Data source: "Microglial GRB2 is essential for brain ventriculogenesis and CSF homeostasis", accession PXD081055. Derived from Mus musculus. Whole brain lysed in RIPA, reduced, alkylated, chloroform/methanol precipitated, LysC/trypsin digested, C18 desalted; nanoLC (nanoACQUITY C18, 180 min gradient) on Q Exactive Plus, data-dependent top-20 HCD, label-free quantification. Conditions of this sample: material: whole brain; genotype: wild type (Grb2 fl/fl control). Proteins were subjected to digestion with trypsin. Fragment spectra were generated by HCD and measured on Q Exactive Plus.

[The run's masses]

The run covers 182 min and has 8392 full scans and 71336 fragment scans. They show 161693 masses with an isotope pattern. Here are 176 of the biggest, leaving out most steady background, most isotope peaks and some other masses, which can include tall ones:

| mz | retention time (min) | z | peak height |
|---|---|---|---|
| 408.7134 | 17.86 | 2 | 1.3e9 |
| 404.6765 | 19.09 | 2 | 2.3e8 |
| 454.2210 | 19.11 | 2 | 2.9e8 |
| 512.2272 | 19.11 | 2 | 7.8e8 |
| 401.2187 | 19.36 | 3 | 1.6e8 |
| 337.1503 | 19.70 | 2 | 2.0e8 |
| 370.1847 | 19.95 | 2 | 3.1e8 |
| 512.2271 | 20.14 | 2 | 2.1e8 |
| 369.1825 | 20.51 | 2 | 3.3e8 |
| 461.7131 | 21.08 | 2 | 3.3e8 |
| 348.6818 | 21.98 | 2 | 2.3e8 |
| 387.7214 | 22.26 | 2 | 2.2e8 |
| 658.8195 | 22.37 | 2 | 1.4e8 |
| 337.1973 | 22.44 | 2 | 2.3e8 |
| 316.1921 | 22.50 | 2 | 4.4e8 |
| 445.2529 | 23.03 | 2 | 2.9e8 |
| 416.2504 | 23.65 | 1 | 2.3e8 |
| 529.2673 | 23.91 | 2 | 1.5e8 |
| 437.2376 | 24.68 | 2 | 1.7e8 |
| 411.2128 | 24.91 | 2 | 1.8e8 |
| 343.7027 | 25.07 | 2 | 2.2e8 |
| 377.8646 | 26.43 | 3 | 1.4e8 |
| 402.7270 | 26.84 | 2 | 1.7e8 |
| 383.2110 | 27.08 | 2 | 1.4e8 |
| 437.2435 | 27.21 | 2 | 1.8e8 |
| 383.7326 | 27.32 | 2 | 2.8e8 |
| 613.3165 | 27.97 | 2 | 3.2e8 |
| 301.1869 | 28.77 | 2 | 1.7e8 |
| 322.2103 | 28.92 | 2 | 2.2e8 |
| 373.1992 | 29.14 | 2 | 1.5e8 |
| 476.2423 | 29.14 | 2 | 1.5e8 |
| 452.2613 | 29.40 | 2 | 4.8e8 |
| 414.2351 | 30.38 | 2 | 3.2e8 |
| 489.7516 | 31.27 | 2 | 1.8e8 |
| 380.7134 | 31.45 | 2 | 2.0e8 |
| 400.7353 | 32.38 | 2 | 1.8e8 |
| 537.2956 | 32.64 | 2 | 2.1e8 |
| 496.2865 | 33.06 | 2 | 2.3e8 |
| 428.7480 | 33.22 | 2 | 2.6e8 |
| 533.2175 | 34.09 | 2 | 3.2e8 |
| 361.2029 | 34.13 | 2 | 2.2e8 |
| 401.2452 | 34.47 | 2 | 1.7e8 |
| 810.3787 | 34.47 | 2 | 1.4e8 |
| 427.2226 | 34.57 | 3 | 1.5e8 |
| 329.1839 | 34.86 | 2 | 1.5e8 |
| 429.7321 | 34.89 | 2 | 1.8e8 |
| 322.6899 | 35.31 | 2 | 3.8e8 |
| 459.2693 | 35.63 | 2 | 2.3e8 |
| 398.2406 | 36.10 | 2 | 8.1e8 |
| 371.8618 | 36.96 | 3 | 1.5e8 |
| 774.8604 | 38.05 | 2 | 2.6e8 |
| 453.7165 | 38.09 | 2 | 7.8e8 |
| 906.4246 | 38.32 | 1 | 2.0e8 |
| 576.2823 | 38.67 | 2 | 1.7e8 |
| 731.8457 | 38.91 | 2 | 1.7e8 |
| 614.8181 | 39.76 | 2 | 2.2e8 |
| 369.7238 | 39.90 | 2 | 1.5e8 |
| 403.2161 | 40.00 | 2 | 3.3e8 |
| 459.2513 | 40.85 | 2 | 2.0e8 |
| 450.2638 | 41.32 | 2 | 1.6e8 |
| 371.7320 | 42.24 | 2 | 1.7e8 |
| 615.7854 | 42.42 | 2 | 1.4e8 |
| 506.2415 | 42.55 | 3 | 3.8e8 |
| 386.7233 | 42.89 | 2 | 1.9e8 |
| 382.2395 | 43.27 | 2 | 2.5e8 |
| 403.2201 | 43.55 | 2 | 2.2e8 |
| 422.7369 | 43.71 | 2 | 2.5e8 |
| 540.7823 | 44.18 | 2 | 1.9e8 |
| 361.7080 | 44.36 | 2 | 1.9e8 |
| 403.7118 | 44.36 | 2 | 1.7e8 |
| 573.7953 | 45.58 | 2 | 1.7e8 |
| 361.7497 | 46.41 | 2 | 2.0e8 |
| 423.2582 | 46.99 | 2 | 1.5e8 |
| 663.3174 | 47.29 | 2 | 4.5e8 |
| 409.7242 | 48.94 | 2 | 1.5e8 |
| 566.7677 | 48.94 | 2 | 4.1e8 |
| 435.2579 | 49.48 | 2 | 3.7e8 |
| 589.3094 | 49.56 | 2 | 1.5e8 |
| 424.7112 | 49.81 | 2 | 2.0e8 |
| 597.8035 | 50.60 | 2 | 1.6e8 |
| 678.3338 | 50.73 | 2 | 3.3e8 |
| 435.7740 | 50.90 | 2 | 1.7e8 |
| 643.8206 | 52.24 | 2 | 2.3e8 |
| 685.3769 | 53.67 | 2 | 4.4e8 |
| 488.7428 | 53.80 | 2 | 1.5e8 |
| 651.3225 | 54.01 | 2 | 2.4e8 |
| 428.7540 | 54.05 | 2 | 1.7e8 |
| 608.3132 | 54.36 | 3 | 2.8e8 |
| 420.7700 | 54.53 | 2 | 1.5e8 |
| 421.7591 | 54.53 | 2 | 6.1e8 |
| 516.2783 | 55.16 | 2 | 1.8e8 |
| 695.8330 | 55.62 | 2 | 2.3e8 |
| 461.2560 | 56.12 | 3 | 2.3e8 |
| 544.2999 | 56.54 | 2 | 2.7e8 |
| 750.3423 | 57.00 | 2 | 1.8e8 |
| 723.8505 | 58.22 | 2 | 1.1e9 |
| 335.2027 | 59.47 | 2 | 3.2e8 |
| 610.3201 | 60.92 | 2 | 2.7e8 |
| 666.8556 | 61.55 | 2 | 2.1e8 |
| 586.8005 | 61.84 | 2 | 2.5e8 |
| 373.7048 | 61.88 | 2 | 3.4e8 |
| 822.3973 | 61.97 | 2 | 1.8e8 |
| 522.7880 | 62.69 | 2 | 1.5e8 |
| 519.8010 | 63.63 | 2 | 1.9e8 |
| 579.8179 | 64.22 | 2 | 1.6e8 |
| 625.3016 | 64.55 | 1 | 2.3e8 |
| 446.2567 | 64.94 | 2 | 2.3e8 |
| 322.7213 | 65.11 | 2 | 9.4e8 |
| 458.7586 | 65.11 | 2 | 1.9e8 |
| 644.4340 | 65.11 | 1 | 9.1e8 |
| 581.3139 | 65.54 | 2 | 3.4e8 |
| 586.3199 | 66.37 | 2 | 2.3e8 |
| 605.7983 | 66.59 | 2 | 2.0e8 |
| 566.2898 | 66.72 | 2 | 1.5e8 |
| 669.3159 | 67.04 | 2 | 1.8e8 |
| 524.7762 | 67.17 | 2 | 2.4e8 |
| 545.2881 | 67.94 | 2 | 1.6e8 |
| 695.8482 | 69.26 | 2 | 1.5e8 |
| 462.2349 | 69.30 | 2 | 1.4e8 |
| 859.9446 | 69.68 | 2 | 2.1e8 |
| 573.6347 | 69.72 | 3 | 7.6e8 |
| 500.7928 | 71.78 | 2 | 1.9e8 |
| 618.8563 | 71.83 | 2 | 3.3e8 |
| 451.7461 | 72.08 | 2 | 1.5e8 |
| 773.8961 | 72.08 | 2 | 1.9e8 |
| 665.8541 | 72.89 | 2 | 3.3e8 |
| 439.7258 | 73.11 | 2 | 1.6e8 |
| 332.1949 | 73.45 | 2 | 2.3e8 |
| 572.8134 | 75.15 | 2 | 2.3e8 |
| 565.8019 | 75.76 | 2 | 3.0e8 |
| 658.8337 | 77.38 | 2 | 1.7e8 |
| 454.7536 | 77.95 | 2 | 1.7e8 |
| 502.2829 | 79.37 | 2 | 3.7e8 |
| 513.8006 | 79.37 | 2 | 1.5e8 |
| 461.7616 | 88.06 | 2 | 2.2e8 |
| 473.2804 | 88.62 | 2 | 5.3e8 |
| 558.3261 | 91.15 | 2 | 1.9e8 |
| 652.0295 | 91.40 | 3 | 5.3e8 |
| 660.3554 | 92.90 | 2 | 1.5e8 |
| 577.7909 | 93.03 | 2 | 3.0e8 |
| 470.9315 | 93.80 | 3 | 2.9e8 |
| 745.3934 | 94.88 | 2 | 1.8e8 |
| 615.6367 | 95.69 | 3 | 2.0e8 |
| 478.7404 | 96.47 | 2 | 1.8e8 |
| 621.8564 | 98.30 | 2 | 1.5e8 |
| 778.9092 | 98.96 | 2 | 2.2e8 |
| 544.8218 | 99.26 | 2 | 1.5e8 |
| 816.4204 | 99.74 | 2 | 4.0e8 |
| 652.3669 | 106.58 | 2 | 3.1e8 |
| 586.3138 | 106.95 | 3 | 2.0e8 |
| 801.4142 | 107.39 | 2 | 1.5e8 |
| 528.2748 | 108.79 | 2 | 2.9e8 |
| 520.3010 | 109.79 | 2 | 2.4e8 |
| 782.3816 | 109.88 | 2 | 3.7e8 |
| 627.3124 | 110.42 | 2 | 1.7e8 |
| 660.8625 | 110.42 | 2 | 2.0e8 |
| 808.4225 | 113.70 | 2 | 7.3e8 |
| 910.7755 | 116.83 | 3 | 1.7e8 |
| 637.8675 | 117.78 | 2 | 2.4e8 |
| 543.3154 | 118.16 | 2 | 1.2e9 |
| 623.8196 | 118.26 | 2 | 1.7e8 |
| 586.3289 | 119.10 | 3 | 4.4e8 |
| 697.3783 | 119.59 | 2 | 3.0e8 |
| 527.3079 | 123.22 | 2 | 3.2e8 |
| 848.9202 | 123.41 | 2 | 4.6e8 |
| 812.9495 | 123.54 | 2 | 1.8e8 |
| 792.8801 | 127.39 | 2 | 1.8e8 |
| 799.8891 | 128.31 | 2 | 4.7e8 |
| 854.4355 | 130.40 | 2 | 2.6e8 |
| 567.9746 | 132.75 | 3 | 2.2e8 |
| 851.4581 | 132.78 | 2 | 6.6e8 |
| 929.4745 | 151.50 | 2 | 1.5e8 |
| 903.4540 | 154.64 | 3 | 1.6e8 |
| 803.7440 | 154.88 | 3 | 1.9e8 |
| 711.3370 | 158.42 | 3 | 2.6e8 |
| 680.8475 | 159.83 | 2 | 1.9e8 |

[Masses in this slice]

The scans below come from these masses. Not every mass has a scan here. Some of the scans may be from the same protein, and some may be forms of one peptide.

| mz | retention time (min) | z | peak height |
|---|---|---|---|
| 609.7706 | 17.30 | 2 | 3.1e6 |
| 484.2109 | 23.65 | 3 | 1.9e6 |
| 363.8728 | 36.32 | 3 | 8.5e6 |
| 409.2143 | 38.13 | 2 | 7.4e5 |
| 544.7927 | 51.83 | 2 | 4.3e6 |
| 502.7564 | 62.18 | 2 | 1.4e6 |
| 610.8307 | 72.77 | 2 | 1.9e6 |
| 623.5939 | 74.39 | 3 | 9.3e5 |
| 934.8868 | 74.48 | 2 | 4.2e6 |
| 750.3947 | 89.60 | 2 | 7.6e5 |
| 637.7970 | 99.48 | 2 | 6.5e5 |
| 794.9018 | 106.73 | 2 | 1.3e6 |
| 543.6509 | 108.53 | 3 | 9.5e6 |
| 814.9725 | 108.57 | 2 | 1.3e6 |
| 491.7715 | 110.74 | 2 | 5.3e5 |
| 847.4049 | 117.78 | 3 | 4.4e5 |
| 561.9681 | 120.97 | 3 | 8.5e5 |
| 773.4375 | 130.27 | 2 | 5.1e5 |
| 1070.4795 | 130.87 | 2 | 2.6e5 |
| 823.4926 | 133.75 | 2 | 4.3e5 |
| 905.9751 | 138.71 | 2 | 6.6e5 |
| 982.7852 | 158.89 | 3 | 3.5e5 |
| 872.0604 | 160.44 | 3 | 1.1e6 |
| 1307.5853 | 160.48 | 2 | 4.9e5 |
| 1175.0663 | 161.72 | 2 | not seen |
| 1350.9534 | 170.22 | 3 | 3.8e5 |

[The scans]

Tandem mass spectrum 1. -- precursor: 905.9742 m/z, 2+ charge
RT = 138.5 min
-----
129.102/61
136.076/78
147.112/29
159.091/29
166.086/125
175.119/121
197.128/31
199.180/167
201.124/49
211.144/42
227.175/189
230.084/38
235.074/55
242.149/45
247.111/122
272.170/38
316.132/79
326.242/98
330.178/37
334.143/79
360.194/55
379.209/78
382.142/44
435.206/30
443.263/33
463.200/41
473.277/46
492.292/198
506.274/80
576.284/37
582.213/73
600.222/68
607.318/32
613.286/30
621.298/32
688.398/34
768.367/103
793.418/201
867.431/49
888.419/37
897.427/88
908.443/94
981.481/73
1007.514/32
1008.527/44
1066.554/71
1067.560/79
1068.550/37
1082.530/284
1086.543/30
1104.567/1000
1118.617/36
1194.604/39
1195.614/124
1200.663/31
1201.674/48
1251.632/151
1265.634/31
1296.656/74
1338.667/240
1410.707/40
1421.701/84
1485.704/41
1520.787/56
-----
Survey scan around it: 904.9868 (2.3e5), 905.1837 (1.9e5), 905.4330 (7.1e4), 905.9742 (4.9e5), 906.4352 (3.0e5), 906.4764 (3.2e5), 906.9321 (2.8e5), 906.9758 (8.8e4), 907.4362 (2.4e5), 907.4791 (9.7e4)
Matched peaks: 175.12 = y(1); 197.13 = int(PV); 199.18 = a(2); 227.18 = b(2); 235.07 = int(M[Oxidation]S); 247.11 = int(VM[Oxidation]); 316.13 = int(VM[Oxidation]S-H2O); 326.24 = b(3); 334.14 = int(VM[Oxidation]S); 360.19 = int(IVM[Oxidation]); 379.21 = y(3); 382.14 = int(M[Oxidation]SF); 473.28 = b(4); 492.29 = y(4); 607.32 = y(5); 613.29 = int(PVDSVD); 793.42 = y(7); 908.44 = y(8); 1007.51 = y(9); 1104.57 = y(10); 1251.63 = y(11); 1338.67 = y(12); 1421.70 = y(13)-CH4SO; 1485.70 = y(13)
Peptide: IIVM[Oxidation]SFPVDSVDIGFR
Conf.: confident, 99%
Source protein: Auxilin (Dnajc6, Q80TZ3)
Apparently also in the isolation window: QGDTNTITNVFDTVMR (2+, m/z 906.43): 506.27 = y(4); 621.30 = y(5); 768.37 = y(6); 981.48 = y(8); 1082.53 = y(9); 1195.61 = y(10); 1296.66 = y(11); 1410.71 = y(12)

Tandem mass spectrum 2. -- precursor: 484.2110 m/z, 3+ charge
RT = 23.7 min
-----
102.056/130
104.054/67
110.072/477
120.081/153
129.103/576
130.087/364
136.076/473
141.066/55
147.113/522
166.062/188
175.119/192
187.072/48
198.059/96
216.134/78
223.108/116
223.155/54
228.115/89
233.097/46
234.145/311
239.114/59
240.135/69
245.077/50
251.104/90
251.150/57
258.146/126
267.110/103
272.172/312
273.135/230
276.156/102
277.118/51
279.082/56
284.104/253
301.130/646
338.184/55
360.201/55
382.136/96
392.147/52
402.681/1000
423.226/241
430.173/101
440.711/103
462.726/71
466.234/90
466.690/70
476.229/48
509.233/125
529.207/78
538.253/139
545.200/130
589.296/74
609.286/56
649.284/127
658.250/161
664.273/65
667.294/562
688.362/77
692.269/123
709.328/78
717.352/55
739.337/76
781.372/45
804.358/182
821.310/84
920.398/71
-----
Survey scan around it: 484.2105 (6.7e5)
Matched peaks: 102.06 = imm(E); 110.07 = imm(H); 136.08 = imm(Y); 175.12 = y(1); 338.18 = y(2); 509.23 = y(8)++; 529.21 = b(5); 920.40 = y(7)
Peptide: AC[Carbamidomethyl]EAPPTC[Carbamidomethyl]HSYR at M+2
Conf.: unlikely, 20%
Not ruled out: ADDNSNKETAEEK, unlikely, 10%
Different peptides fit this precursor.
Source protein: Thrombospondin type-1 domain-containing protein 7A (Thsd7a, Q69ZU6), if the peptide is right

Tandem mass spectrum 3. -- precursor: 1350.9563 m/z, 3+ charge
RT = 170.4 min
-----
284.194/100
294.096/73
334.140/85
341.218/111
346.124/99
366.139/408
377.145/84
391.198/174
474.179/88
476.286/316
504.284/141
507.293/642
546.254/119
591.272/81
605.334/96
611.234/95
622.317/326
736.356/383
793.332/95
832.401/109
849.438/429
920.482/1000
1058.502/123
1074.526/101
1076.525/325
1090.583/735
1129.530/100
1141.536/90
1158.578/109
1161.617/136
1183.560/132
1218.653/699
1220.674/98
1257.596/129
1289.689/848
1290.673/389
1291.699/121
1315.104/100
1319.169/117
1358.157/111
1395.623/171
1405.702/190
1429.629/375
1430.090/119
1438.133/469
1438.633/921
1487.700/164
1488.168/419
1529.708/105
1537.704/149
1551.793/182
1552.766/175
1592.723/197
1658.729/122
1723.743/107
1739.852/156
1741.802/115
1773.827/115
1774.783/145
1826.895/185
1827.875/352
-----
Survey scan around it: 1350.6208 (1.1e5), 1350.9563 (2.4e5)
Matched peaks: 284.19 = b(3); 334.14 = int(FDA); 341.22 = b(4); 346.12 = int(TED); 377.15 = int(DFN); 474.18 = int(TEDQ); 476.29 = a(5); 504.28 = b(5); 507.29 = y(4); 605.33 = b(6); 622.32 = y(5); 736.36 = y(6); 849.44 = y(7); 920.48 = y(8); 1058.50 = b(10)-H2O; 1076.53 = b(10); 1090.58 = y(10); 1158.58 = b(11)-NH3; 1161.62 = y(11); 1183.56 = y(23)++; 1218.65 = y(12); 1289.69 = y(13); 1429.63 = y(27)-NH3++; 1438.13 = y(27)++; 1438.63 = y(27)++ iso1; 1537.70 = b(14); 1551.79 = y(15); 1592.72 = b(31)-NH3++; 1658.73 = y(31)++; 1739.85 = y(17); 1826.90 = y(18)
Peptide: GILGYTEDQVVSC[Carbamidomethyl]DFNSNSHSSTFDAGAGIALNDNFVK at M+1
Conf.: likely, 75%
Source protein: Glyceraldehyde-3-phosphate dehydrogenase (Gapdh, P16858), if the peptide is right

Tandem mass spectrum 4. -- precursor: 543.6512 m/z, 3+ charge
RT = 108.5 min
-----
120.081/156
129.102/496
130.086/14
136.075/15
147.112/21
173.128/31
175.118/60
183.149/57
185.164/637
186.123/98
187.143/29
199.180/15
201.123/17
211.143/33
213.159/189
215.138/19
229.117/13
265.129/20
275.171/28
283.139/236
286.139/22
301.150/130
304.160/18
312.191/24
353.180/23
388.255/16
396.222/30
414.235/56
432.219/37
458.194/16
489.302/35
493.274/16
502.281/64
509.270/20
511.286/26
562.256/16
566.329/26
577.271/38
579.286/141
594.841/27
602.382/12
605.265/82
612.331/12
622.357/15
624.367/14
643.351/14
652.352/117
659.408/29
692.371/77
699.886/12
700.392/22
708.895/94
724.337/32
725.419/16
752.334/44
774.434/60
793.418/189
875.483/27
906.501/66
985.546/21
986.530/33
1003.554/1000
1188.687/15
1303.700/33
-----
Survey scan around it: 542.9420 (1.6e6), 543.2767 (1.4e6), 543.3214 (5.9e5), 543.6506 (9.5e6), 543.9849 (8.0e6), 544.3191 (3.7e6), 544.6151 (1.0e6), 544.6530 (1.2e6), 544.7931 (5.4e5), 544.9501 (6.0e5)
Matched peaks: 120.08 = imm(F); 175.12 = y(1); 183.15 = int(PI-CO); 185.16 = a(2); 186.12 = int(GK); 187.14 = int(IT-CO); 201.12 = int(IN[Deamidated]-CO); 211.14 = int(PI); 213.16 = b(2); 215.14 = int(IT); 229.12 = int(IN[Deamidated]); 286.14 = int(IN[Deamidated]G); 301.15 = int(N[Deamidated]GK); 304.16 = y(2); 312.19 = int(PIT); 414.24 = int(IN[Deamidated]GK); 432.22 = y(3); 493.27 = y(8)-H2O++; 502.28 = y(8)++; 562.26 = y(4)-NH3; 566.33 = y(9)++; 579.29 = y(4); 594.84 = y(10)++; 643.35 = y(11)-H2O++; 652.35 = y(11)++; 692.37 = y(5); 699.89 = y(12)-H2O++; 708.90 = y(12)++; 793.42 = y(6); 906.50 = y(7); 985.55 = y(8)-H2O; 986.53 = y(8)-NH3; 1003.55 = y(8); 1303.70 = y(11)
Peptide: LVIN[Deamidated]GKPITIFQER
Conf.: confident, 99%
Source protein: Glyceraldehyde-3-phosphate dehydrogenase (Gapdh, P16858)

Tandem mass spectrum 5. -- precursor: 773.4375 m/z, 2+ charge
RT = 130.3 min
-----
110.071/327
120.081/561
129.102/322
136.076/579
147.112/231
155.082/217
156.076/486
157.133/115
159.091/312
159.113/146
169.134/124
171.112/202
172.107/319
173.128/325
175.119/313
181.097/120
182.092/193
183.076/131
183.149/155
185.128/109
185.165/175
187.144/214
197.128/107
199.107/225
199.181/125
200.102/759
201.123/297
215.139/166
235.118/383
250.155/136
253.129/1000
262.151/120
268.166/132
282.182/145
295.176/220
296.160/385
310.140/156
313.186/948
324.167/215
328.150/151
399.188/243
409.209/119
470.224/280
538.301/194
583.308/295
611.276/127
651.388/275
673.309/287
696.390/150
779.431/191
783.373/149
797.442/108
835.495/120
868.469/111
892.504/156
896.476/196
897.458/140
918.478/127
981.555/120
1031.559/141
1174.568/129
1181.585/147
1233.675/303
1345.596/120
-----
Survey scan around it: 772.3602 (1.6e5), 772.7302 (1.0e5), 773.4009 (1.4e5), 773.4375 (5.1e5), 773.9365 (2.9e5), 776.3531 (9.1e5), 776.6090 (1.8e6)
Matched peaks: 110.07 = imm(H); 156.08 = y(1); 172.11 = a(2); 182.09 = b(2)-H2O; 183.08 = b(2)-NH3; 200.10 = b(2); 235.12 = y(2)-H2O; 253.13 = y(2); 282.18 = int(ALP); 295.18 = b(3)-H2O; 296.16 = b(3)-NH3; 310.14 = int(PTE-H2O); 313.19 = b(3); 324.17 = y(3); 328.15 = int(PTE); 399.19 = int(PTEA); 470.22 = int(PTEAA); 538.30 = y(5); 583.31 = int(PTEAAI); 651.39 = y(6); 835.50 = y(8); 1233.68 = y(12)
Peptide: QALPTEAAILTLAPH
Conf.: confident, 99%
Source protein: Lysophosphatidylcholine acyltransferase 1 (Lpcat1, Q3TFD2)

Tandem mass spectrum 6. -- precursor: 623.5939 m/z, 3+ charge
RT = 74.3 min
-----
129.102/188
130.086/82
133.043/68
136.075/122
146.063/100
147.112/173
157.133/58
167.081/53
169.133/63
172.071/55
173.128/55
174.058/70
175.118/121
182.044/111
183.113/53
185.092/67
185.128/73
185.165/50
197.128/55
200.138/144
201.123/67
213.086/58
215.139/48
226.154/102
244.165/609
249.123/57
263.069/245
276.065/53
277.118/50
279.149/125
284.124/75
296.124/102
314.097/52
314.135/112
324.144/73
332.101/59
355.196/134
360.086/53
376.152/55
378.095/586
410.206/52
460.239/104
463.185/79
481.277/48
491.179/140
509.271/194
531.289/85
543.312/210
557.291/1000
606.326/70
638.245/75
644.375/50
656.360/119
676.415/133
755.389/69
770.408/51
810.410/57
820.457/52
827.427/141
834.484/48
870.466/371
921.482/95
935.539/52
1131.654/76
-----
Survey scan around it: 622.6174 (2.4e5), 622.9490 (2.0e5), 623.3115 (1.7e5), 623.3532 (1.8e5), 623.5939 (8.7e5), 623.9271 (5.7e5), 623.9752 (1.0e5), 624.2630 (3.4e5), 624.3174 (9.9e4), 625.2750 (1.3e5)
Matched peaks: 129.10 = y(1)-H2O; 130.09 = y(1)-NH3; 133.04 = imm(C(cam)); 147.11 = y(1); 167.08 = int(PS-H2O); 169.13 = int(VP-CO); 172.07 = int(GN); 185.09 = int(PS); 197.13 = int(VP); 226.15 = y(2)-H2O; 244.17 = y(2); 249.12 = int(FE-CO); 263.07 = int(DM[Oxidation]); 276.07 = int(DC[Carbamidomethyl]); 277.12 = int(FE); 279.15 = y(5)++; 296.12 = int(PSE-H2O); 314.10 = b(3)-CH4SO; 314.14 = int(PSE); 332.10 = int(C[Carbamidomethyl]GN); 355.20 = y(3)-H2O; 360.09 = b(3)-H2O; 376.15 = int(DM[Oxidation]I); 378.10 = b(3); 460.24 = y(4); 463.19 = a(4); 491.18 = b(4); 557.29 = y(5); 638.25 = b(5); 656.36 = y(6); 770.41 = y(7); 827.43 = y(8)
Peptide: DDM[Oxidation]IFEDC[Carbamidomethyl]GNVPSEPK
Conf.: confident, 99%
Source protein: Sodium/potassium-transporting ATPase subunit beta-1 (Atp1b1, P14094)

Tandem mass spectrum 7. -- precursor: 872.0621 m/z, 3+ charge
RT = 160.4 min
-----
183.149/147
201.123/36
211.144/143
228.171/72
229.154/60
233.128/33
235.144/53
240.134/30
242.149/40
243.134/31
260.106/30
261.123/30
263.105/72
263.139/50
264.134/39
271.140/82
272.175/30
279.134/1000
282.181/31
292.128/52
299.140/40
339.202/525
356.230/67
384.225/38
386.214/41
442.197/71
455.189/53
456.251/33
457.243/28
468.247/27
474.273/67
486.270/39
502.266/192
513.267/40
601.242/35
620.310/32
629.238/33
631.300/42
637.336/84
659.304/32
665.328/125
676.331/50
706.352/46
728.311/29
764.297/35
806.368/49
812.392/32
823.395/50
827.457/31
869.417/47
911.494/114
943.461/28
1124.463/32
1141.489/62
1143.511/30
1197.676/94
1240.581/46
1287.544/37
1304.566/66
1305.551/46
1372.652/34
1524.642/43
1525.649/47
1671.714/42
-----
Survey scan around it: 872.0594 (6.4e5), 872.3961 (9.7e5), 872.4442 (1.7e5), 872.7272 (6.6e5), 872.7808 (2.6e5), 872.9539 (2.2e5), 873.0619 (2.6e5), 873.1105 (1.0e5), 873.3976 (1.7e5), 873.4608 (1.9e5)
Matched peaks: 261.12 = y(2)-H2O; 271.14 = b(3); 279.13 = y(2); 339.20 = int(PLQ); 356.23 = a(4); 384.23 = b(4); 442.20 = y(3); 455.19 = int(QYY); 486.27 = int(FPLQ); 502.27 = int(PLQY); 513.27 = b(5); 659.30 = b(6)-NH3; 665.33 = int(PLQYY); 676.33 = b(6); 806.37 = b(7)-NH3; 823.40 = b(7); 943.46 = y(7); 1124.46 = b(11)-NH3; 1141.49 = b(11); 1287.54 = b(12)-NH3; 1304.57 = b(12); 1524.64 = b(14); 1525.65 = b(14) iso1; 1671.71 = b(15)
Peptide: VGNIEYFGM[Oxidation]GGYYGFPLQYYPY
Conf.: confident, 99%
Source protein: Sodium/potassium-transporting ATPase subunit beta-1 (Atp1b1, P14094)

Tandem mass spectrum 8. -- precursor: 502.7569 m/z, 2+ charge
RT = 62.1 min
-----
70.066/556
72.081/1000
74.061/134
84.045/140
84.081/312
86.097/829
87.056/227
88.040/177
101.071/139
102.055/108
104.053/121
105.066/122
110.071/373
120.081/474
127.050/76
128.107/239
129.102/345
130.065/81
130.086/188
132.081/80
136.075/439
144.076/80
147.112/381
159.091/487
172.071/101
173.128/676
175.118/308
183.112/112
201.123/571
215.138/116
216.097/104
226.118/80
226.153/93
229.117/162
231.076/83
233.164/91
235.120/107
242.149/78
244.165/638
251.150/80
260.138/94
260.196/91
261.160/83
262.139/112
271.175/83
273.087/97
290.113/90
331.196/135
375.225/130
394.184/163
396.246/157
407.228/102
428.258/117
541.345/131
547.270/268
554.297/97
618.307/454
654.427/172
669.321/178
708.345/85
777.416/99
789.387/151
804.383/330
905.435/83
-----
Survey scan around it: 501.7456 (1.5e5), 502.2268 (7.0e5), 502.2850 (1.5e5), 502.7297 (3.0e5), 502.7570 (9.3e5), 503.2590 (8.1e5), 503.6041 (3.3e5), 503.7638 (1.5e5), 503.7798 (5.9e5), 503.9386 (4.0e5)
Matched peaks: 72.08 = imm(V); 74.06 = imm(T); 84.08 = imm(K-NH3); 86.10 = imm(L/I); 88.04 = imm(D); 129.10 = y(1)-H2O; 130.09 = y(1)-NH3; 147.11 = y(1); 159.09 = imm(W); 173.13 = a(2); 183.11 = b(2)-H2O; 201.12 = b(2); 229.12 = int(DL); 262.14 = y(2); 375.23 = y(3); 394.18 = y(7)-NH3++; 547.27 = y(5); 618.31 = y(6); 804.38 = y(7); 905.44 = y(8)
Peptide: VTWAGDLDK
Conf.: confident, 99%
Source protein: Myelin protein zero-like protein 1 (Mpzl1, Q3TEW6)

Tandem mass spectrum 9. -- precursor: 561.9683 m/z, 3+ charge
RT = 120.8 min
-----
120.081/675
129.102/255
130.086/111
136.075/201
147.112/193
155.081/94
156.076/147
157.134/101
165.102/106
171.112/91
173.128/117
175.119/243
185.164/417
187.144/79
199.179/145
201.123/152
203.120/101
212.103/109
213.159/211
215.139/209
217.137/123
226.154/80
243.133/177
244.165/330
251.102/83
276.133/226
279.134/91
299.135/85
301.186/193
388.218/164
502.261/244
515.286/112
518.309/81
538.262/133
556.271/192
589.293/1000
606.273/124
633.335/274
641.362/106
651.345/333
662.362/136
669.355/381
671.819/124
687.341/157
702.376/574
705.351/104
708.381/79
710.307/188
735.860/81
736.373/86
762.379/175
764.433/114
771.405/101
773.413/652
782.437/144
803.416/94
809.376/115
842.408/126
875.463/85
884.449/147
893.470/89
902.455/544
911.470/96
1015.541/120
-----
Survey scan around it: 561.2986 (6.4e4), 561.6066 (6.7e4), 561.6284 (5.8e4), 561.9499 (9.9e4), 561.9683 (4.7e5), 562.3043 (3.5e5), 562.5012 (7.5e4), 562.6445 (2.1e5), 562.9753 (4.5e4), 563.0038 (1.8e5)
Matched peaks: 129.10 = y(1)-H2O; 130.09 = y(1)-NH3; 147.11 = y(1); 155.08 = b(2); 173.13 = int(SL-CO); 201.12 = int(SL); 212.10 = b(3); 215.14 = int(IE-CO); 226.15 = y(2)-H2O; 243.13 = int(IE); 244.17 = y(2); 299.14 = int(PGGS); 301.19 = y(3); 388.22 = y(4); 502.26 = y(5); 538.26 = b(7)-H2O; 556.27 = b(7); 589.29 = y(6); 641.36 = a(8); 651.35 = b(8)-H2O; 669.36 = b(8); 702.38 = y(7); 764.43 = b(9)-H2O; 773.41 = y(8); 782.44 = b(9); 884.45 = y(9)-H2O; 893.47 = b(10)-H2O; 902.46 = y(9); 1015.54 = y(10)
Peptide: GPGGSSLLIEALSNSGPK
Conf.: confident, 99%
Source protein: Translational activator of cytochrome c oxidase 1 (Taco1, Q8K0Z7)

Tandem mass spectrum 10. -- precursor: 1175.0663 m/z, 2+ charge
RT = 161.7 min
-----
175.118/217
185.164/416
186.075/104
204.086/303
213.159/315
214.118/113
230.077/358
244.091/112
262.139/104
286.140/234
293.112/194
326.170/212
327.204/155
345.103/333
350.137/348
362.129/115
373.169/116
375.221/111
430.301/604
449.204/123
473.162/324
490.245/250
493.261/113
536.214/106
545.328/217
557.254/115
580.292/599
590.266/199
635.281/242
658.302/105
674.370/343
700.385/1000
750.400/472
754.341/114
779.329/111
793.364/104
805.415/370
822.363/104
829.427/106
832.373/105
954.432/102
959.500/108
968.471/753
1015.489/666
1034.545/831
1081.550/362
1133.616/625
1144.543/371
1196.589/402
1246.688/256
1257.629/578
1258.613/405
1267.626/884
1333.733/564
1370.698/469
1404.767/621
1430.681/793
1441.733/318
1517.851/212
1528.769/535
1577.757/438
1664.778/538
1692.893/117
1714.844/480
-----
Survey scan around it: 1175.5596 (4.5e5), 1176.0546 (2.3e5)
Matched peaks: 262.14 = y(2); 286.14 = b(3); 326.17 = int(PID); 375.22 = y(3); 449.20 = b(4); 490.25 = y(4); 536.21 = int(GEYW); 635.28 = b(5); 700.39 = y(6); 829.43 = y(7); 1015.49 = y(9); 1144.54 = y(10); 1257.63 = y(11); 1370.70 = y(12); 1441.73 = y(13); 1528.77 = y(14); 1714.84 = y(15)
Peptide: VGEYWWSAILEGEEPIDIDK
Conf.: confident, 99%
Source protein: NudC domain-containing protein 3 (Nudcd3, Q8R1N4)

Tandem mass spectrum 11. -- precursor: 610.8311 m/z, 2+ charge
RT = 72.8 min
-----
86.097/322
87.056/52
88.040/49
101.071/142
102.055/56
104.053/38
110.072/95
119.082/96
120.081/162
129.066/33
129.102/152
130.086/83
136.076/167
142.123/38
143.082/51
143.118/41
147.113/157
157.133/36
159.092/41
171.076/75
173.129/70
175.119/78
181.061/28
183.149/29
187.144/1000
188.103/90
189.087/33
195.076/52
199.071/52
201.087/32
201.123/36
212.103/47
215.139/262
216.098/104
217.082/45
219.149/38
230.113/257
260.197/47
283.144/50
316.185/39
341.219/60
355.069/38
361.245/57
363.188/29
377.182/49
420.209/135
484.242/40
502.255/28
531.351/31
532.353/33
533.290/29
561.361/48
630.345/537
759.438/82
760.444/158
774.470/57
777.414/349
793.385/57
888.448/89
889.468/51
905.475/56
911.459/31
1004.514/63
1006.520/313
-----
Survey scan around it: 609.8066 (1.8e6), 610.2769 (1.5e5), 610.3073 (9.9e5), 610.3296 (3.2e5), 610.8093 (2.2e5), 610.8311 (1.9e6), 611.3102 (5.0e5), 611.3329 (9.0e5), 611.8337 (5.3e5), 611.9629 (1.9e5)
Matched peaks: 86.10 = imm(L/I); 101.07 = imm(Q); 102.06 = imm(E); 120.08 = imm(F); 129.10 = y(1)-H2O; 130.09 = y(1)-NH3; 147.11 = y(1); 187.14 = a(2); 189.09 = int(SE-CO); 199.07 = int(SE-H2O); 212.10 = int(TQ-H2O); 215.14 = b(2); 217.08 = int(SE); 230.11 = int(TQ); 316.19 = b(3); 363.19 = y(3); 377.18 = int(TQF); 420.21 = y(4); 484.24 = int(PIGSE); 533.29 = y(5); 630.35 = y(6); 777.41 = y(7); 888.45 = y(8)-NH3; 905.48 = y(8); 1006.52 = y(9)
Peptide: TITQFPIGSEK
Conf.: confident, 99%
Source protein: Thrombospondin type-1 domain-containing protein 7A (Thsd7a, Q69ZU6)

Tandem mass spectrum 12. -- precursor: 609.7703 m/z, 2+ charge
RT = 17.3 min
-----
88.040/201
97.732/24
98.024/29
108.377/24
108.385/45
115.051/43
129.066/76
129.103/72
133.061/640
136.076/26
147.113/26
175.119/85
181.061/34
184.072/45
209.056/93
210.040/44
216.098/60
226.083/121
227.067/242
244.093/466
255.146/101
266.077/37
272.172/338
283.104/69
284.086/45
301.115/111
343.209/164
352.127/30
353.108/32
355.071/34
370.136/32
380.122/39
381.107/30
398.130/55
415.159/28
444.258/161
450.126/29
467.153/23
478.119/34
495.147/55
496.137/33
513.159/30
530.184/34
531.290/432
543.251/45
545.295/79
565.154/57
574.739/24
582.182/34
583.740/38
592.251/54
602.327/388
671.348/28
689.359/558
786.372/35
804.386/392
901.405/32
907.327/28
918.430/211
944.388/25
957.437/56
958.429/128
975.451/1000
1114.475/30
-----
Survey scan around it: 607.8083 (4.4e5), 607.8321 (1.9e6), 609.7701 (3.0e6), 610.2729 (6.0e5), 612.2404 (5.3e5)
Matched peaks: 88.04 = a(1); 175.12 = y(1); 216.10 = a(2); 226.08 = b(2)-H2O; 227.07 = b(2)-NH3; 244.09 = b(2); 255.15 = y(2)-NH3; 272.17 = y(2); 283.10 = b(3)-H2O; 284.09 = b(3)-NH3; 301.12 = b(3); 343.21 = y(3); 398.13 = b(4)-NH3; 415.16 = b(4); 444.26 = y(4); 513.16 = b(5)-NH3; 530.18 = b(5); 531.29 = y(5); 543.25 = y(11)-H2O++; 602.33 = y(6); 671.35 = y(7)-H2O; 689.36 = y(7); 786.37 = y(8)-H2O; 804.39 = y(8); 901.41 = y(9)-NH3; 918.43 = y(9); 957.44 = y(10)-H2O; 958.43 = y(10)-NH3; 975.45 = y(10)
Peptide: DQGNDSASTAPR
Conf.: confident, 99%
Source protein: Oxidation resistance protein 1 (Oxr1, Q4KMM3)

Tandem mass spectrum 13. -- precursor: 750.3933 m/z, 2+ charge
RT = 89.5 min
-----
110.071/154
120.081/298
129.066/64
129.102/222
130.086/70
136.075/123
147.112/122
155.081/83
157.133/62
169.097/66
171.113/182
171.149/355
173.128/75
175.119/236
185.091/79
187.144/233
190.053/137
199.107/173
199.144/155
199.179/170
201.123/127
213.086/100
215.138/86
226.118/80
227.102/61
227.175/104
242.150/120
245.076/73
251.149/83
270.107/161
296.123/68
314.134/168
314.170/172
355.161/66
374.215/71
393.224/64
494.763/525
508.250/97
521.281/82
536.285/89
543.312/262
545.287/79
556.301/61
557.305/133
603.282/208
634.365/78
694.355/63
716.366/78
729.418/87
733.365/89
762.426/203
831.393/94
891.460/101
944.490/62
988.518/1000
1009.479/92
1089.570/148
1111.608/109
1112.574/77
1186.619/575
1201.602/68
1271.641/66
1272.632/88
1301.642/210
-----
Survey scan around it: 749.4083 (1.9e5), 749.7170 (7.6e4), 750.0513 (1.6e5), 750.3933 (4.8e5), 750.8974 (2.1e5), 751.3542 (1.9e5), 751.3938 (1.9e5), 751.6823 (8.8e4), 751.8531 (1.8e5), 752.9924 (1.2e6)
Matched peaks: 120.08 = imm(F); 171.11 = int(PT-CO); 171.15 = a(2); 175.12 = y(1); 185.09 = int(DP-CO); 199.11 = int(PT); 199.14 = b(2); 213.09 = int(DP); 227.10 = int(PE); 242.15 = int(QL); 296.12 = int(DPT-H2O); 314.13 = int(DPT); 314.17 = b(3); 355.16 = int(PEQ); 393.22 = y(3); 494.76 = y(8)++; 521.28 = y(4); 536.29 = y(9)-H2O++; 545.29 = y(9)++; 634.37 = y(5); 762.43 = y(6); 891.46 = y(7); 988.52 = y(8); 1089.57 = y(9); 1186.62 = y(10); 1301.64 = y(11)
Peptide: VVDPTPEQLQAFR
Conf.: confident, 99%
Source protein: RAF proto-oncogene serine/threonine-protein kinase (Raf1, Q99N57)

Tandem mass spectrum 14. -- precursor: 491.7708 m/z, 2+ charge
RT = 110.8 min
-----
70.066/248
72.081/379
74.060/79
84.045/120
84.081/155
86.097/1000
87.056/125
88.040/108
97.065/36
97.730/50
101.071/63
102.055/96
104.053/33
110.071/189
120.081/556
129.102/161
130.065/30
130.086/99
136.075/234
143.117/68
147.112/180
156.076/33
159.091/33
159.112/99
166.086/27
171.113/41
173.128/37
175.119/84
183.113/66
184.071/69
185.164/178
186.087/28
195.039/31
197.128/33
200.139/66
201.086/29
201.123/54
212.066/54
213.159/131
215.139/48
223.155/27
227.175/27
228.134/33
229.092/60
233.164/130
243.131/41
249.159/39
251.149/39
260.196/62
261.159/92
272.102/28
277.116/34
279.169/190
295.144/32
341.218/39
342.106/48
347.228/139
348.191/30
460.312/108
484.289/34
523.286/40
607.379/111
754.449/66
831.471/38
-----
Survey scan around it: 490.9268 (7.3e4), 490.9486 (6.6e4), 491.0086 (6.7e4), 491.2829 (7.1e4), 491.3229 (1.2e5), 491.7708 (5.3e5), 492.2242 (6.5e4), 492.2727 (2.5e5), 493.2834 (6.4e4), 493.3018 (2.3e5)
Matched peaks: 84.08 = imm(K-NH3); 86.10 = imm(L/I); 87.06 = a(1); 120.08 = imm(F); 129.10 = y(1)-H2O; 130.09 = y(1)-NH3; 147.11 = y(1); 212.07 = b(2)-NH3; 229.09 = b(2); 260.20 = y(2); 347.23 = y(3); 348.19 = int(FLS); 460.31 = y(4); 607.38 = y(5); 754.45 = y(6)
Peptide: NNFFLSLK
Conf.: confident, 99%
Source protein: Alpha-N-acetylneuraminate alpha-2,8-sialyltransferase ST8SIA3 (St8sia3, Q64689)

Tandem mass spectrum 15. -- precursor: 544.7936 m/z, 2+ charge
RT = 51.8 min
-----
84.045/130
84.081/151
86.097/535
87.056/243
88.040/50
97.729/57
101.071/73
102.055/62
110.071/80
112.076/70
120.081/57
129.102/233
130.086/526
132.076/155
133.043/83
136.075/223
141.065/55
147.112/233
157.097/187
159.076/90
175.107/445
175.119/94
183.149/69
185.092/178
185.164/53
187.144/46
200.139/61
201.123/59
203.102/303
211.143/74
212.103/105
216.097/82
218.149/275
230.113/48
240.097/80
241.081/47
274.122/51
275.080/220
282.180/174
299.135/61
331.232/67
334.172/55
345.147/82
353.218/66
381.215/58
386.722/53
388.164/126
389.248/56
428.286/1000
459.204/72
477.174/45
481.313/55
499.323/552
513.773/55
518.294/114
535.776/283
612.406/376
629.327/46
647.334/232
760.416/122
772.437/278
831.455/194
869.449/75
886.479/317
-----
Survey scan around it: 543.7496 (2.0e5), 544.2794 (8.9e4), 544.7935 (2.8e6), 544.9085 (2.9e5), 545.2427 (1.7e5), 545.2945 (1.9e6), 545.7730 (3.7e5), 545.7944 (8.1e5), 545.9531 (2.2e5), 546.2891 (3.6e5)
Matched peaks: 84.08 = imm(K-NH3); 86.10 = imm(L/I); 87.06 = imm(N); 129.10 = y(1)-H2O; 130.09 = y(1)-NH3; 133.04 = imm(C(cam)); 147.11 = y(1); 175.11 = a(2); 183.15 = int(PL-CO); 185.09 = b(2)-H2O; 200.14 = y(2)-H2O; 201.12 = y(2)-NH3; 203.10 = b(2); 211.14 = int(PL); 216.10 = int(TN); 218.15 = y(2); 274.12 = int(C[Carbamidomethyl]L); 275.08 = int(NC[Carbamidomethyl]); 282.18 = int(LAP); 299.14 = b(3)-H2O; 331.23 = y(3); 353.22 = int(APLA); 386.72 = y(7)++; 388.16 = int(NC[Carbamidomethyl]L); 428.29 = y(4); 459.20 = int(NC[Carbamidomethyl]LA); 477.17 = b(4); 499.32 = y(5); 612.41 = y(6); 772.44 = y(7); 869.45 = y(8)-NH3; 886.48 = y(8)
Peptide: TTNC[Carbamidomethyl]LAPLAK
Conf.: confident, 99%
Source protein: Glyceraldehyde-3-phosphate dehydrogenase (Gapdh, P16858) (or a close relative)

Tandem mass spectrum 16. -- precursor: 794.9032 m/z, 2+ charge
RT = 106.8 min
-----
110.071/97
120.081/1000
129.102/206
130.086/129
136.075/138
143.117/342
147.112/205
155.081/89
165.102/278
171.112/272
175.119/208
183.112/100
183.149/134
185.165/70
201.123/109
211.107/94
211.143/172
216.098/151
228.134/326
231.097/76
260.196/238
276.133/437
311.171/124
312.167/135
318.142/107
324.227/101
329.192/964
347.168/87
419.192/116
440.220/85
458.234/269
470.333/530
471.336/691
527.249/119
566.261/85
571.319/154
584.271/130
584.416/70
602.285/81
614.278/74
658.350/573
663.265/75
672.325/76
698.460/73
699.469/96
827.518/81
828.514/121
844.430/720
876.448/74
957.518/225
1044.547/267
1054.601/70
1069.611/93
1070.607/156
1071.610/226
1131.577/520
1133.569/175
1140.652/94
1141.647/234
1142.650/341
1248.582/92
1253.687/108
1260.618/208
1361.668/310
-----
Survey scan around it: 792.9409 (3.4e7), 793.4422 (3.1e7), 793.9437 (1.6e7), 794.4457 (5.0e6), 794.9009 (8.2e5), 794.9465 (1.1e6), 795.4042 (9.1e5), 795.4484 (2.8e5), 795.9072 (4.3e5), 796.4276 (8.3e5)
Matched peaks: 175.12 = y(1); 211.11 = b(2)-NH3; 228.13 = b(2); 311.17 = b(3)-H2O; 312.17 = y(3)-NH3; 329.19 = y(3); 458.23 = y(4); 527.25 = b(5)-H2O; 571.32 = y(5); 614.28 = b(6)-H2O; 658.35 = y(6); 672.33 = y(12)-H2O++; 844.43 = y(7); 957.52 = y(8); 1044.55 = y(9); 1260.62 = b(11); 1361.67 = y(12)
Peptide: INTESSLWSLEPGR
Conf.: confident, 99%
Source protein: NudC domain-containing protein 3 (Nudcd3, Q8R1N4)

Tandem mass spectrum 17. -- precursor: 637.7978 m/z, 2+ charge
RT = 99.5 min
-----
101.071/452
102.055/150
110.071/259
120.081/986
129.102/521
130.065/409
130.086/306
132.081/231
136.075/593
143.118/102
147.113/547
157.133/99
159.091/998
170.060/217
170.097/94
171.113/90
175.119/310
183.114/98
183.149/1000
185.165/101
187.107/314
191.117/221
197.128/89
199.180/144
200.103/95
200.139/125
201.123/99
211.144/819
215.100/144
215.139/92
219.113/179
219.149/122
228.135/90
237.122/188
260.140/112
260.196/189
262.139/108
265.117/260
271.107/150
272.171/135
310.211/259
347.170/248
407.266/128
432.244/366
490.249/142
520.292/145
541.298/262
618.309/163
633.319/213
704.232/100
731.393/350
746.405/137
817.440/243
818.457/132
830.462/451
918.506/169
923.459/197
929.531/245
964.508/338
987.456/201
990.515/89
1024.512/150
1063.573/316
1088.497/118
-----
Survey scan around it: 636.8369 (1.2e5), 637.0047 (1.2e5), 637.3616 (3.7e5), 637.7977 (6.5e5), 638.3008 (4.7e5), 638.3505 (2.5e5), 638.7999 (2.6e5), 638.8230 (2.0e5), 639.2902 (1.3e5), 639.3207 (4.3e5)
Matched peaks: 120.08 = imm(F); 129.10 = y(1)-H2O; 130.09 = y(1)-NH3; 147.11 = y(1); 159.09 = imm(W); 260.14 = a(2); 260.20 = y(2); 407.27 = y(3); 704.23 = b(6)-NH3; 923.46 = y(8)-CH4SO; 987.46 = y(8); 1024.51 = y(9)-CH4SO; 1088.50 = y(9)
Peptide: WTGDNM[Oxidation]FFIK
Conf.: confident, 99%
Source protein: Oxidation resistance protein 1 (Oxr1, Q4KMM3)

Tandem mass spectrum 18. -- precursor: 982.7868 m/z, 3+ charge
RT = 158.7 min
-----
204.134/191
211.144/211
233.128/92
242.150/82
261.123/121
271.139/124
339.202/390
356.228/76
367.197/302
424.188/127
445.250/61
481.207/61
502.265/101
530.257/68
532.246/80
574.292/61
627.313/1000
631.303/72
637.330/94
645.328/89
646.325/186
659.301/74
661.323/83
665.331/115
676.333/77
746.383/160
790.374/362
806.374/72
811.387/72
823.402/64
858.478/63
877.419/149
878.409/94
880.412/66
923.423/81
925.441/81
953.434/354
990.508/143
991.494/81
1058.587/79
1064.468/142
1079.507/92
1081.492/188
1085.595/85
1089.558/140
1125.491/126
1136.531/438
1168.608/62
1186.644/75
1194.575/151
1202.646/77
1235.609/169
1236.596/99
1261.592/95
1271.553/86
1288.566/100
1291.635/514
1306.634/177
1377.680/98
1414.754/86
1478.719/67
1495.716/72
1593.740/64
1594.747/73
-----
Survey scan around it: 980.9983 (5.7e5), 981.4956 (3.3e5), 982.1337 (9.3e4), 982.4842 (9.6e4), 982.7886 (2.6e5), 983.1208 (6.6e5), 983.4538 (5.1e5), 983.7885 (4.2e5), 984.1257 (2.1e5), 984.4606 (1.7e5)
Relative to scan 7, the neutral mass is about 332.17 Da heavier. Shared peaks include scan 7's b(3), b(6) and b(7).
Matched peaks: 204.13 = y(2); 211.14 = int(PL); 233.13 = int(YP-CO); 242.15 = int(LQ); 261.12 = int(YP); 271.14 = b(3); 339.20 = int(PLQ); 367.20 = y(3); 424.19 = int(YYP); 481.21 = int(PYYG); 502.27 = int(PLQY); 530.26 = y(4); 627.31 = y(5); 646.33 = y(10)++; 659.30 = b(6)-NH3; 665.33 = int(PLQYY); 676.33 = b(6); 790.37 = y(6); 806.37 = b(7)-NH3; 823.40 = b(7); 880.41 = b(8); 953.43 = y(7); 1064.47 = y(8)-NH3; 1081.49 = y(8); 1125.49 = b(11); 1194.58 = y(9); 1271.55 = b(12)-NH3; 1288.57 = b(12); 1291.64 = y(10); 1478.72 = y(12)-NH3; 1495.72 = y(12)
Peptide: VGNIEYFGMGGYYGFPLQYYPYYGK
Conf.: confident, 99%
Source protein: Sodium/potassium-transporting ATPase subunit beta-1 (Atp1b1, P14094)

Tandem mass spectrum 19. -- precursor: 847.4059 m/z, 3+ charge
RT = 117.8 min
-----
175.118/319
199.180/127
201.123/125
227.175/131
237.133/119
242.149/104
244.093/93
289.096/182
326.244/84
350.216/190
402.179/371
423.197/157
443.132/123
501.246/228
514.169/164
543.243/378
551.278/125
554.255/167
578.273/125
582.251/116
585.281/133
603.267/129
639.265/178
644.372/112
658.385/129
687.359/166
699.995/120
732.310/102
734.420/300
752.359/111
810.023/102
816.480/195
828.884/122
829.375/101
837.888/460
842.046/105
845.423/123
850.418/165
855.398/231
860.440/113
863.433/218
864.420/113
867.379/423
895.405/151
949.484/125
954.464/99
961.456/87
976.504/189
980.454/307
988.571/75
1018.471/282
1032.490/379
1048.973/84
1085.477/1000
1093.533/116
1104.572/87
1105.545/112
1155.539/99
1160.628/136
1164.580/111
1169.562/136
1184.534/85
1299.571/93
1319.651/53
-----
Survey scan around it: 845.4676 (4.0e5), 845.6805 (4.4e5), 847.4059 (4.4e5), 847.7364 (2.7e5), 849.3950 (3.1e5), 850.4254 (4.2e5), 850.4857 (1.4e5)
Matched peaks: 175.12 = y(1); 289.10 = b(2); 402.18 = b(3); 501.25 = b(4); 543.24 = y(11)++; 603.27 = y(6); 732.31 = y(7); 1085.48 = y(11); 1184.53 = y(12); 1299.57 = y(13)
Peptide: C[Carbamidomethyl]QLVPWSIQQDVPGAQEGC[Carbamidomethyl]GPGR at M+1
Conf.: probable, 90%
Source protein: Thrombospondin type-1 domain-containing protein 7A (Thsd7a, Q69ZU6)

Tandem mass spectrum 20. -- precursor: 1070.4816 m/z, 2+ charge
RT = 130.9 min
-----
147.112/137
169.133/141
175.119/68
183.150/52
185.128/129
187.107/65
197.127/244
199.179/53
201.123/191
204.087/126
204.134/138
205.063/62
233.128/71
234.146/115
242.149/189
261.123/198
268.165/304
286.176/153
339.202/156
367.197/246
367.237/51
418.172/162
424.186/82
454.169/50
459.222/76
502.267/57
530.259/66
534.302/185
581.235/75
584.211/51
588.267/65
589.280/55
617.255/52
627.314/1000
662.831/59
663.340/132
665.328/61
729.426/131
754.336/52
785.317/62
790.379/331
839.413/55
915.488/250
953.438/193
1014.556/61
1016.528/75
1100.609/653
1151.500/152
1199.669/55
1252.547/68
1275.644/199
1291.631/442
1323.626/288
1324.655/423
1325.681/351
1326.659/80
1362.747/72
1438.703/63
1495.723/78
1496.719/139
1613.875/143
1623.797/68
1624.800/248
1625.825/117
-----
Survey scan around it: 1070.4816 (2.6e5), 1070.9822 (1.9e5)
Compared with scan 18, the neutral mass is about 806.39 Da lighter. Shared peaks include scan 18's y(2), y(3), y(4), y(5), y(6), y(7), y(10) and y(12).
Matched peaks: 147.11 = y(1); 187.11 = y(2)-NH3; 204.13 = y(2); 205.06 = b(2); 339.20 = int(PLQ); 367.20 = y(3); 418.17 = b(5)-CH4SO; 424.19 = int(YYP); 502.27 = int(PLQY); 530.26 = y(4); 581.24 = b(6)-CH4SO; 589.28 = y(9)-NH3++; 627.31 = y(5); 665.33 = int(PLQYY); 790.38 = y(6); 953.44 = y(7); 1291.63 = y(10); 1438.70 = y(11); 1495.72 = y(12); 1496.72 = y(12) iso1
Peptide: GM[Oxidation]GGYYGFPLQYYPYYGK
Conf.: confident, 99%
Source protein: Sodium/potassium-transporting ATPase subunit beta-1 (Atp1b1, P14094)

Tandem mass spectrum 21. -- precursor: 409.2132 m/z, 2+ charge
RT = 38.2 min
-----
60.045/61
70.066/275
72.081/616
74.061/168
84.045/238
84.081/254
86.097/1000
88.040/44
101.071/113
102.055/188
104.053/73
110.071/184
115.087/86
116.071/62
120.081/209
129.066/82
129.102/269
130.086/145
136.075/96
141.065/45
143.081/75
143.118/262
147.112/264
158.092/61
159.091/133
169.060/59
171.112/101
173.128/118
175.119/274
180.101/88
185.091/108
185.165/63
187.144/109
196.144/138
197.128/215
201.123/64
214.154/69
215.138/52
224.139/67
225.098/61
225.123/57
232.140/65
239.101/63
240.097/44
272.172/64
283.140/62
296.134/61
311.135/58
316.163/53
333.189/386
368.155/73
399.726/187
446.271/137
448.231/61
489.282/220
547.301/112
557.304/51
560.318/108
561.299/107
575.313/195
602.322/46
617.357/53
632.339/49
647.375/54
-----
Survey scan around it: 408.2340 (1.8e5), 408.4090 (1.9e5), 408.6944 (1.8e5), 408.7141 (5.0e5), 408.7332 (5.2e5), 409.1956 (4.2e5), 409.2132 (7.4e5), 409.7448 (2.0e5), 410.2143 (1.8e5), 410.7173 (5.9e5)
Matched peaks: 72.08 = imm(V); 84.05 = imm(E-H2O); 84.08 = imm(K-NH3); 102.06 = a(1); 129.10 = y(1)-H2O; 130.09 = y(1)-NH3; 147.11 = y(1); 159.09 = imm(W); 169.06 = b(2)-H2O; 240.10 = b(3)-H2O; 311.14 = b(4)-H2O; 316.16 = y(2)-NH3; 333.19 = y(2); 368.16 = b(5)-H2O; 489.28 = y(4); 560.32 = y(5)
Peptide: EGAAGVWK
Conf.: confident, 99%
Source protein: Sodium-dependent dopamine transporter (Slc6a3, Q61327)

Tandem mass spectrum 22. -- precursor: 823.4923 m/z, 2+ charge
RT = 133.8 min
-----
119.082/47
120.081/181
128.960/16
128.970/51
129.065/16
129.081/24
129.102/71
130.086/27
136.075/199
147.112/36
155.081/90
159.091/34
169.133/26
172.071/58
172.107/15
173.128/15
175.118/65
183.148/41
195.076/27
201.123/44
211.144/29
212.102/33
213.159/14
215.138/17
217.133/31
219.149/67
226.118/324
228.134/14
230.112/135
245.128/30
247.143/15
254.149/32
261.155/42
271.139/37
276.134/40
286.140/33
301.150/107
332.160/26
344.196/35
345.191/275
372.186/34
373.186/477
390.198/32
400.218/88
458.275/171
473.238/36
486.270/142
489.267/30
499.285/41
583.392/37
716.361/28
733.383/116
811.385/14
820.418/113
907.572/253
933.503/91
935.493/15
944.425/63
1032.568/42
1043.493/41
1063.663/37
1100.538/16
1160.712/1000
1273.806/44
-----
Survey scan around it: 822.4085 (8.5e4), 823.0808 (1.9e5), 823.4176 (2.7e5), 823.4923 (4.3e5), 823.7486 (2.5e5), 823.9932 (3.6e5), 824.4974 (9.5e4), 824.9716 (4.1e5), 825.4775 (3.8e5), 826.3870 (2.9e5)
Matched peaks: 120.08 = imm(F); 129.07 = int(GA); 155.08 = b(2); 175.12 = y(1); 183.15 = int(IP-CO); 211.14 = int(IP); 213.16 = int(VL); 226.12 = b(3); 228.13 = int(VQ); 254.15 = int(PGV); 276.13 = int(GAF); 345.19 = a(4); 373.19 = b(4); 458.28 = a(5); 486.27 = b(5); 583.39 = y(5); 907.57 = y(8); 1063.66 = y(10); 1160.71 = y(11); 1273.81 = y(12)
Peptide: PGAFIPGVPVQPVVLR
Conf.: confident, 99%
Source protein: Lysophosphatidylcholine acyltransferase 1 (Lpcat1, Q3TFD2)

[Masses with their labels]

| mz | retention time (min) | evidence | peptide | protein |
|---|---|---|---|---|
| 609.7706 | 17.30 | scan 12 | DQGNDSASTAPR | Oxr1 |
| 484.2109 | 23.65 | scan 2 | AC[Carbamidomethyl]EAPPTC[Carbamidomethyl]HSYR at M+2 (only a guess) | Thsd7a, if the peptide is right |
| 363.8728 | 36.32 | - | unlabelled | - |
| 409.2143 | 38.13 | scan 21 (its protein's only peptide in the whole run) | EGAAGVWK | Slc6a3 (rests on one peptide) |
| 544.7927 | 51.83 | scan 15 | TTNC[Carbamidomethyl]LAPLAK | Gapdh (or a close relative) |
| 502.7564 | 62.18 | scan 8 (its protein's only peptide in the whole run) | VTWAGDLDK | Mpzl1 (rests on one peptide) |
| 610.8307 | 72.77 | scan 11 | TITQFPIGSEK | Thsd7a |
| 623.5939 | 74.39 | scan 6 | DDM[Oxidation]IFEDC[Carbamidomethyl]GNVPSEPK | Atp1b1 |
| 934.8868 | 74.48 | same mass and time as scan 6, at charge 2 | DDM[Oxidation]IFEDC[Carbamidomethyl]GNVPSEPK | Atp1b1 |
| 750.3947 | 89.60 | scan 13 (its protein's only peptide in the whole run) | VVDPTPEQLQAFR | Raf1 (rests on one peptide) |
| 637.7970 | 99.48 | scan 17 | WTGDNM[Oxidation]FFIK | Oxr1 |
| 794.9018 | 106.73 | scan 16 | INTESSLWSLEPGR | Nudcd3 |
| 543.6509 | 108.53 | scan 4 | LVIN[Deamidated]GKPITIFQER | Gapdh |
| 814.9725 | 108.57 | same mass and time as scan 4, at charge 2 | LVIN[Deamidated]GKPITIFQER | Gapdh |
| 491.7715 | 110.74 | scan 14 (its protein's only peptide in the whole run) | NNFFLSLK | St8sia3 (rests on one peptide) |
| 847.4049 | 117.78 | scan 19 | C[Carbamidomethyl]QLVPWSIQQDVPGAQEGC[Carbamidomethyl]GPGR at M+1 | Thsd7a |
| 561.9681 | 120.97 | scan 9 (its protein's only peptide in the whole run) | GPGGSSLLIEALSNSGPK | Taco1 (rests on one peptide) |
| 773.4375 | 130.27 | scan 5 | QALPTEAAILTLAPH | Lpcat1 |
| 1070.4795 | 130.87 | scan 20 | GM[Oxidation]GGYYGFPLQYYPYYGK | Atp1b1 |
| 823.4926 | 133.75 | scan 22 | PGAFIPGVPVQPVVLR | Lpcat1 |
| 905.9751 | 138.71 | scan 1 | IIVM[Oxidation]SFPVDSVDIGFR | Dnajc6 |
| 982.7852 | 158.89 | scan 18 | VGNIEYFGMGGYYGFPLQYYPYYGK | Atp1b1 |
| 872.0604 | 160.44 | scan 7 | VGNIEYFGM[Oxidation]GGYYGFPLQYYPY | Atp1b1 |
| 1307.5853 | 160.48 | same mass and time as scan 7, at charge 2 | VGNIEYFGM[Oxidation]GGYYGFPLQYYPY | Atp1b1 |
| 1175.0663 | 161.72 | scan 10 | VGEYWWSAILEGEEPIDIDK | Nudcd3 |
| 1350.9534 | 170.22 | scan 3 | GILGYTEDQVVSC[Carbamidomethyl]DFNSNSHSSTFDAGAGIALNDNFVK at M+1 (uncertain) | Gapdh, if the peptide is right |

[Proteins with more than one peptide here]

- Scans 4 and 15: 2 peptides of Glyceraldehyde-3-phosphate dehydrogenase (Gapdh, P16858). These scans cover residues 65-78 and 151-160 of its 333 residues. 1 of the peptides could also come from a close relative. Scan 3 may belong here too.
- Scans 5 and 22: 2 peptides of Lysophosphatidylcholine acyltransferase 1 (Lpcat1, Q3TFD2). These scans cover residues 121-135 and 222-237 of its 534 residues.
- Scans 6, 7, 18 and 20: 4 peptides of Sodium/potassium-transporting ATPase subunit beta-1 (Atp1b1, P14094). These scans cover residues 119-134 and 225-249 of its 304 residues.
- Scans 10 and 16: 2 peptides of NudC domain-containing protein 3 (Nudcd3, Q8R1N4). These scans cover residues 248-261 and 270-289 of its 363 residues.
- Scans 11 and 19: 2 peptides of Thrombospondin type-1 domain-containing protein 7A (Thsd7a, Q69ZU6). These scans cover residues 380-390 and 832-854 of its 1645 residues. Scan 2 may belong here too.
- Scans 12 and 17: 2 peptides of Oxidation resistance protein 1 (Oxr1, Q4KMM3). These scans cover residues 318-329 and 801-810 of its 866 residues.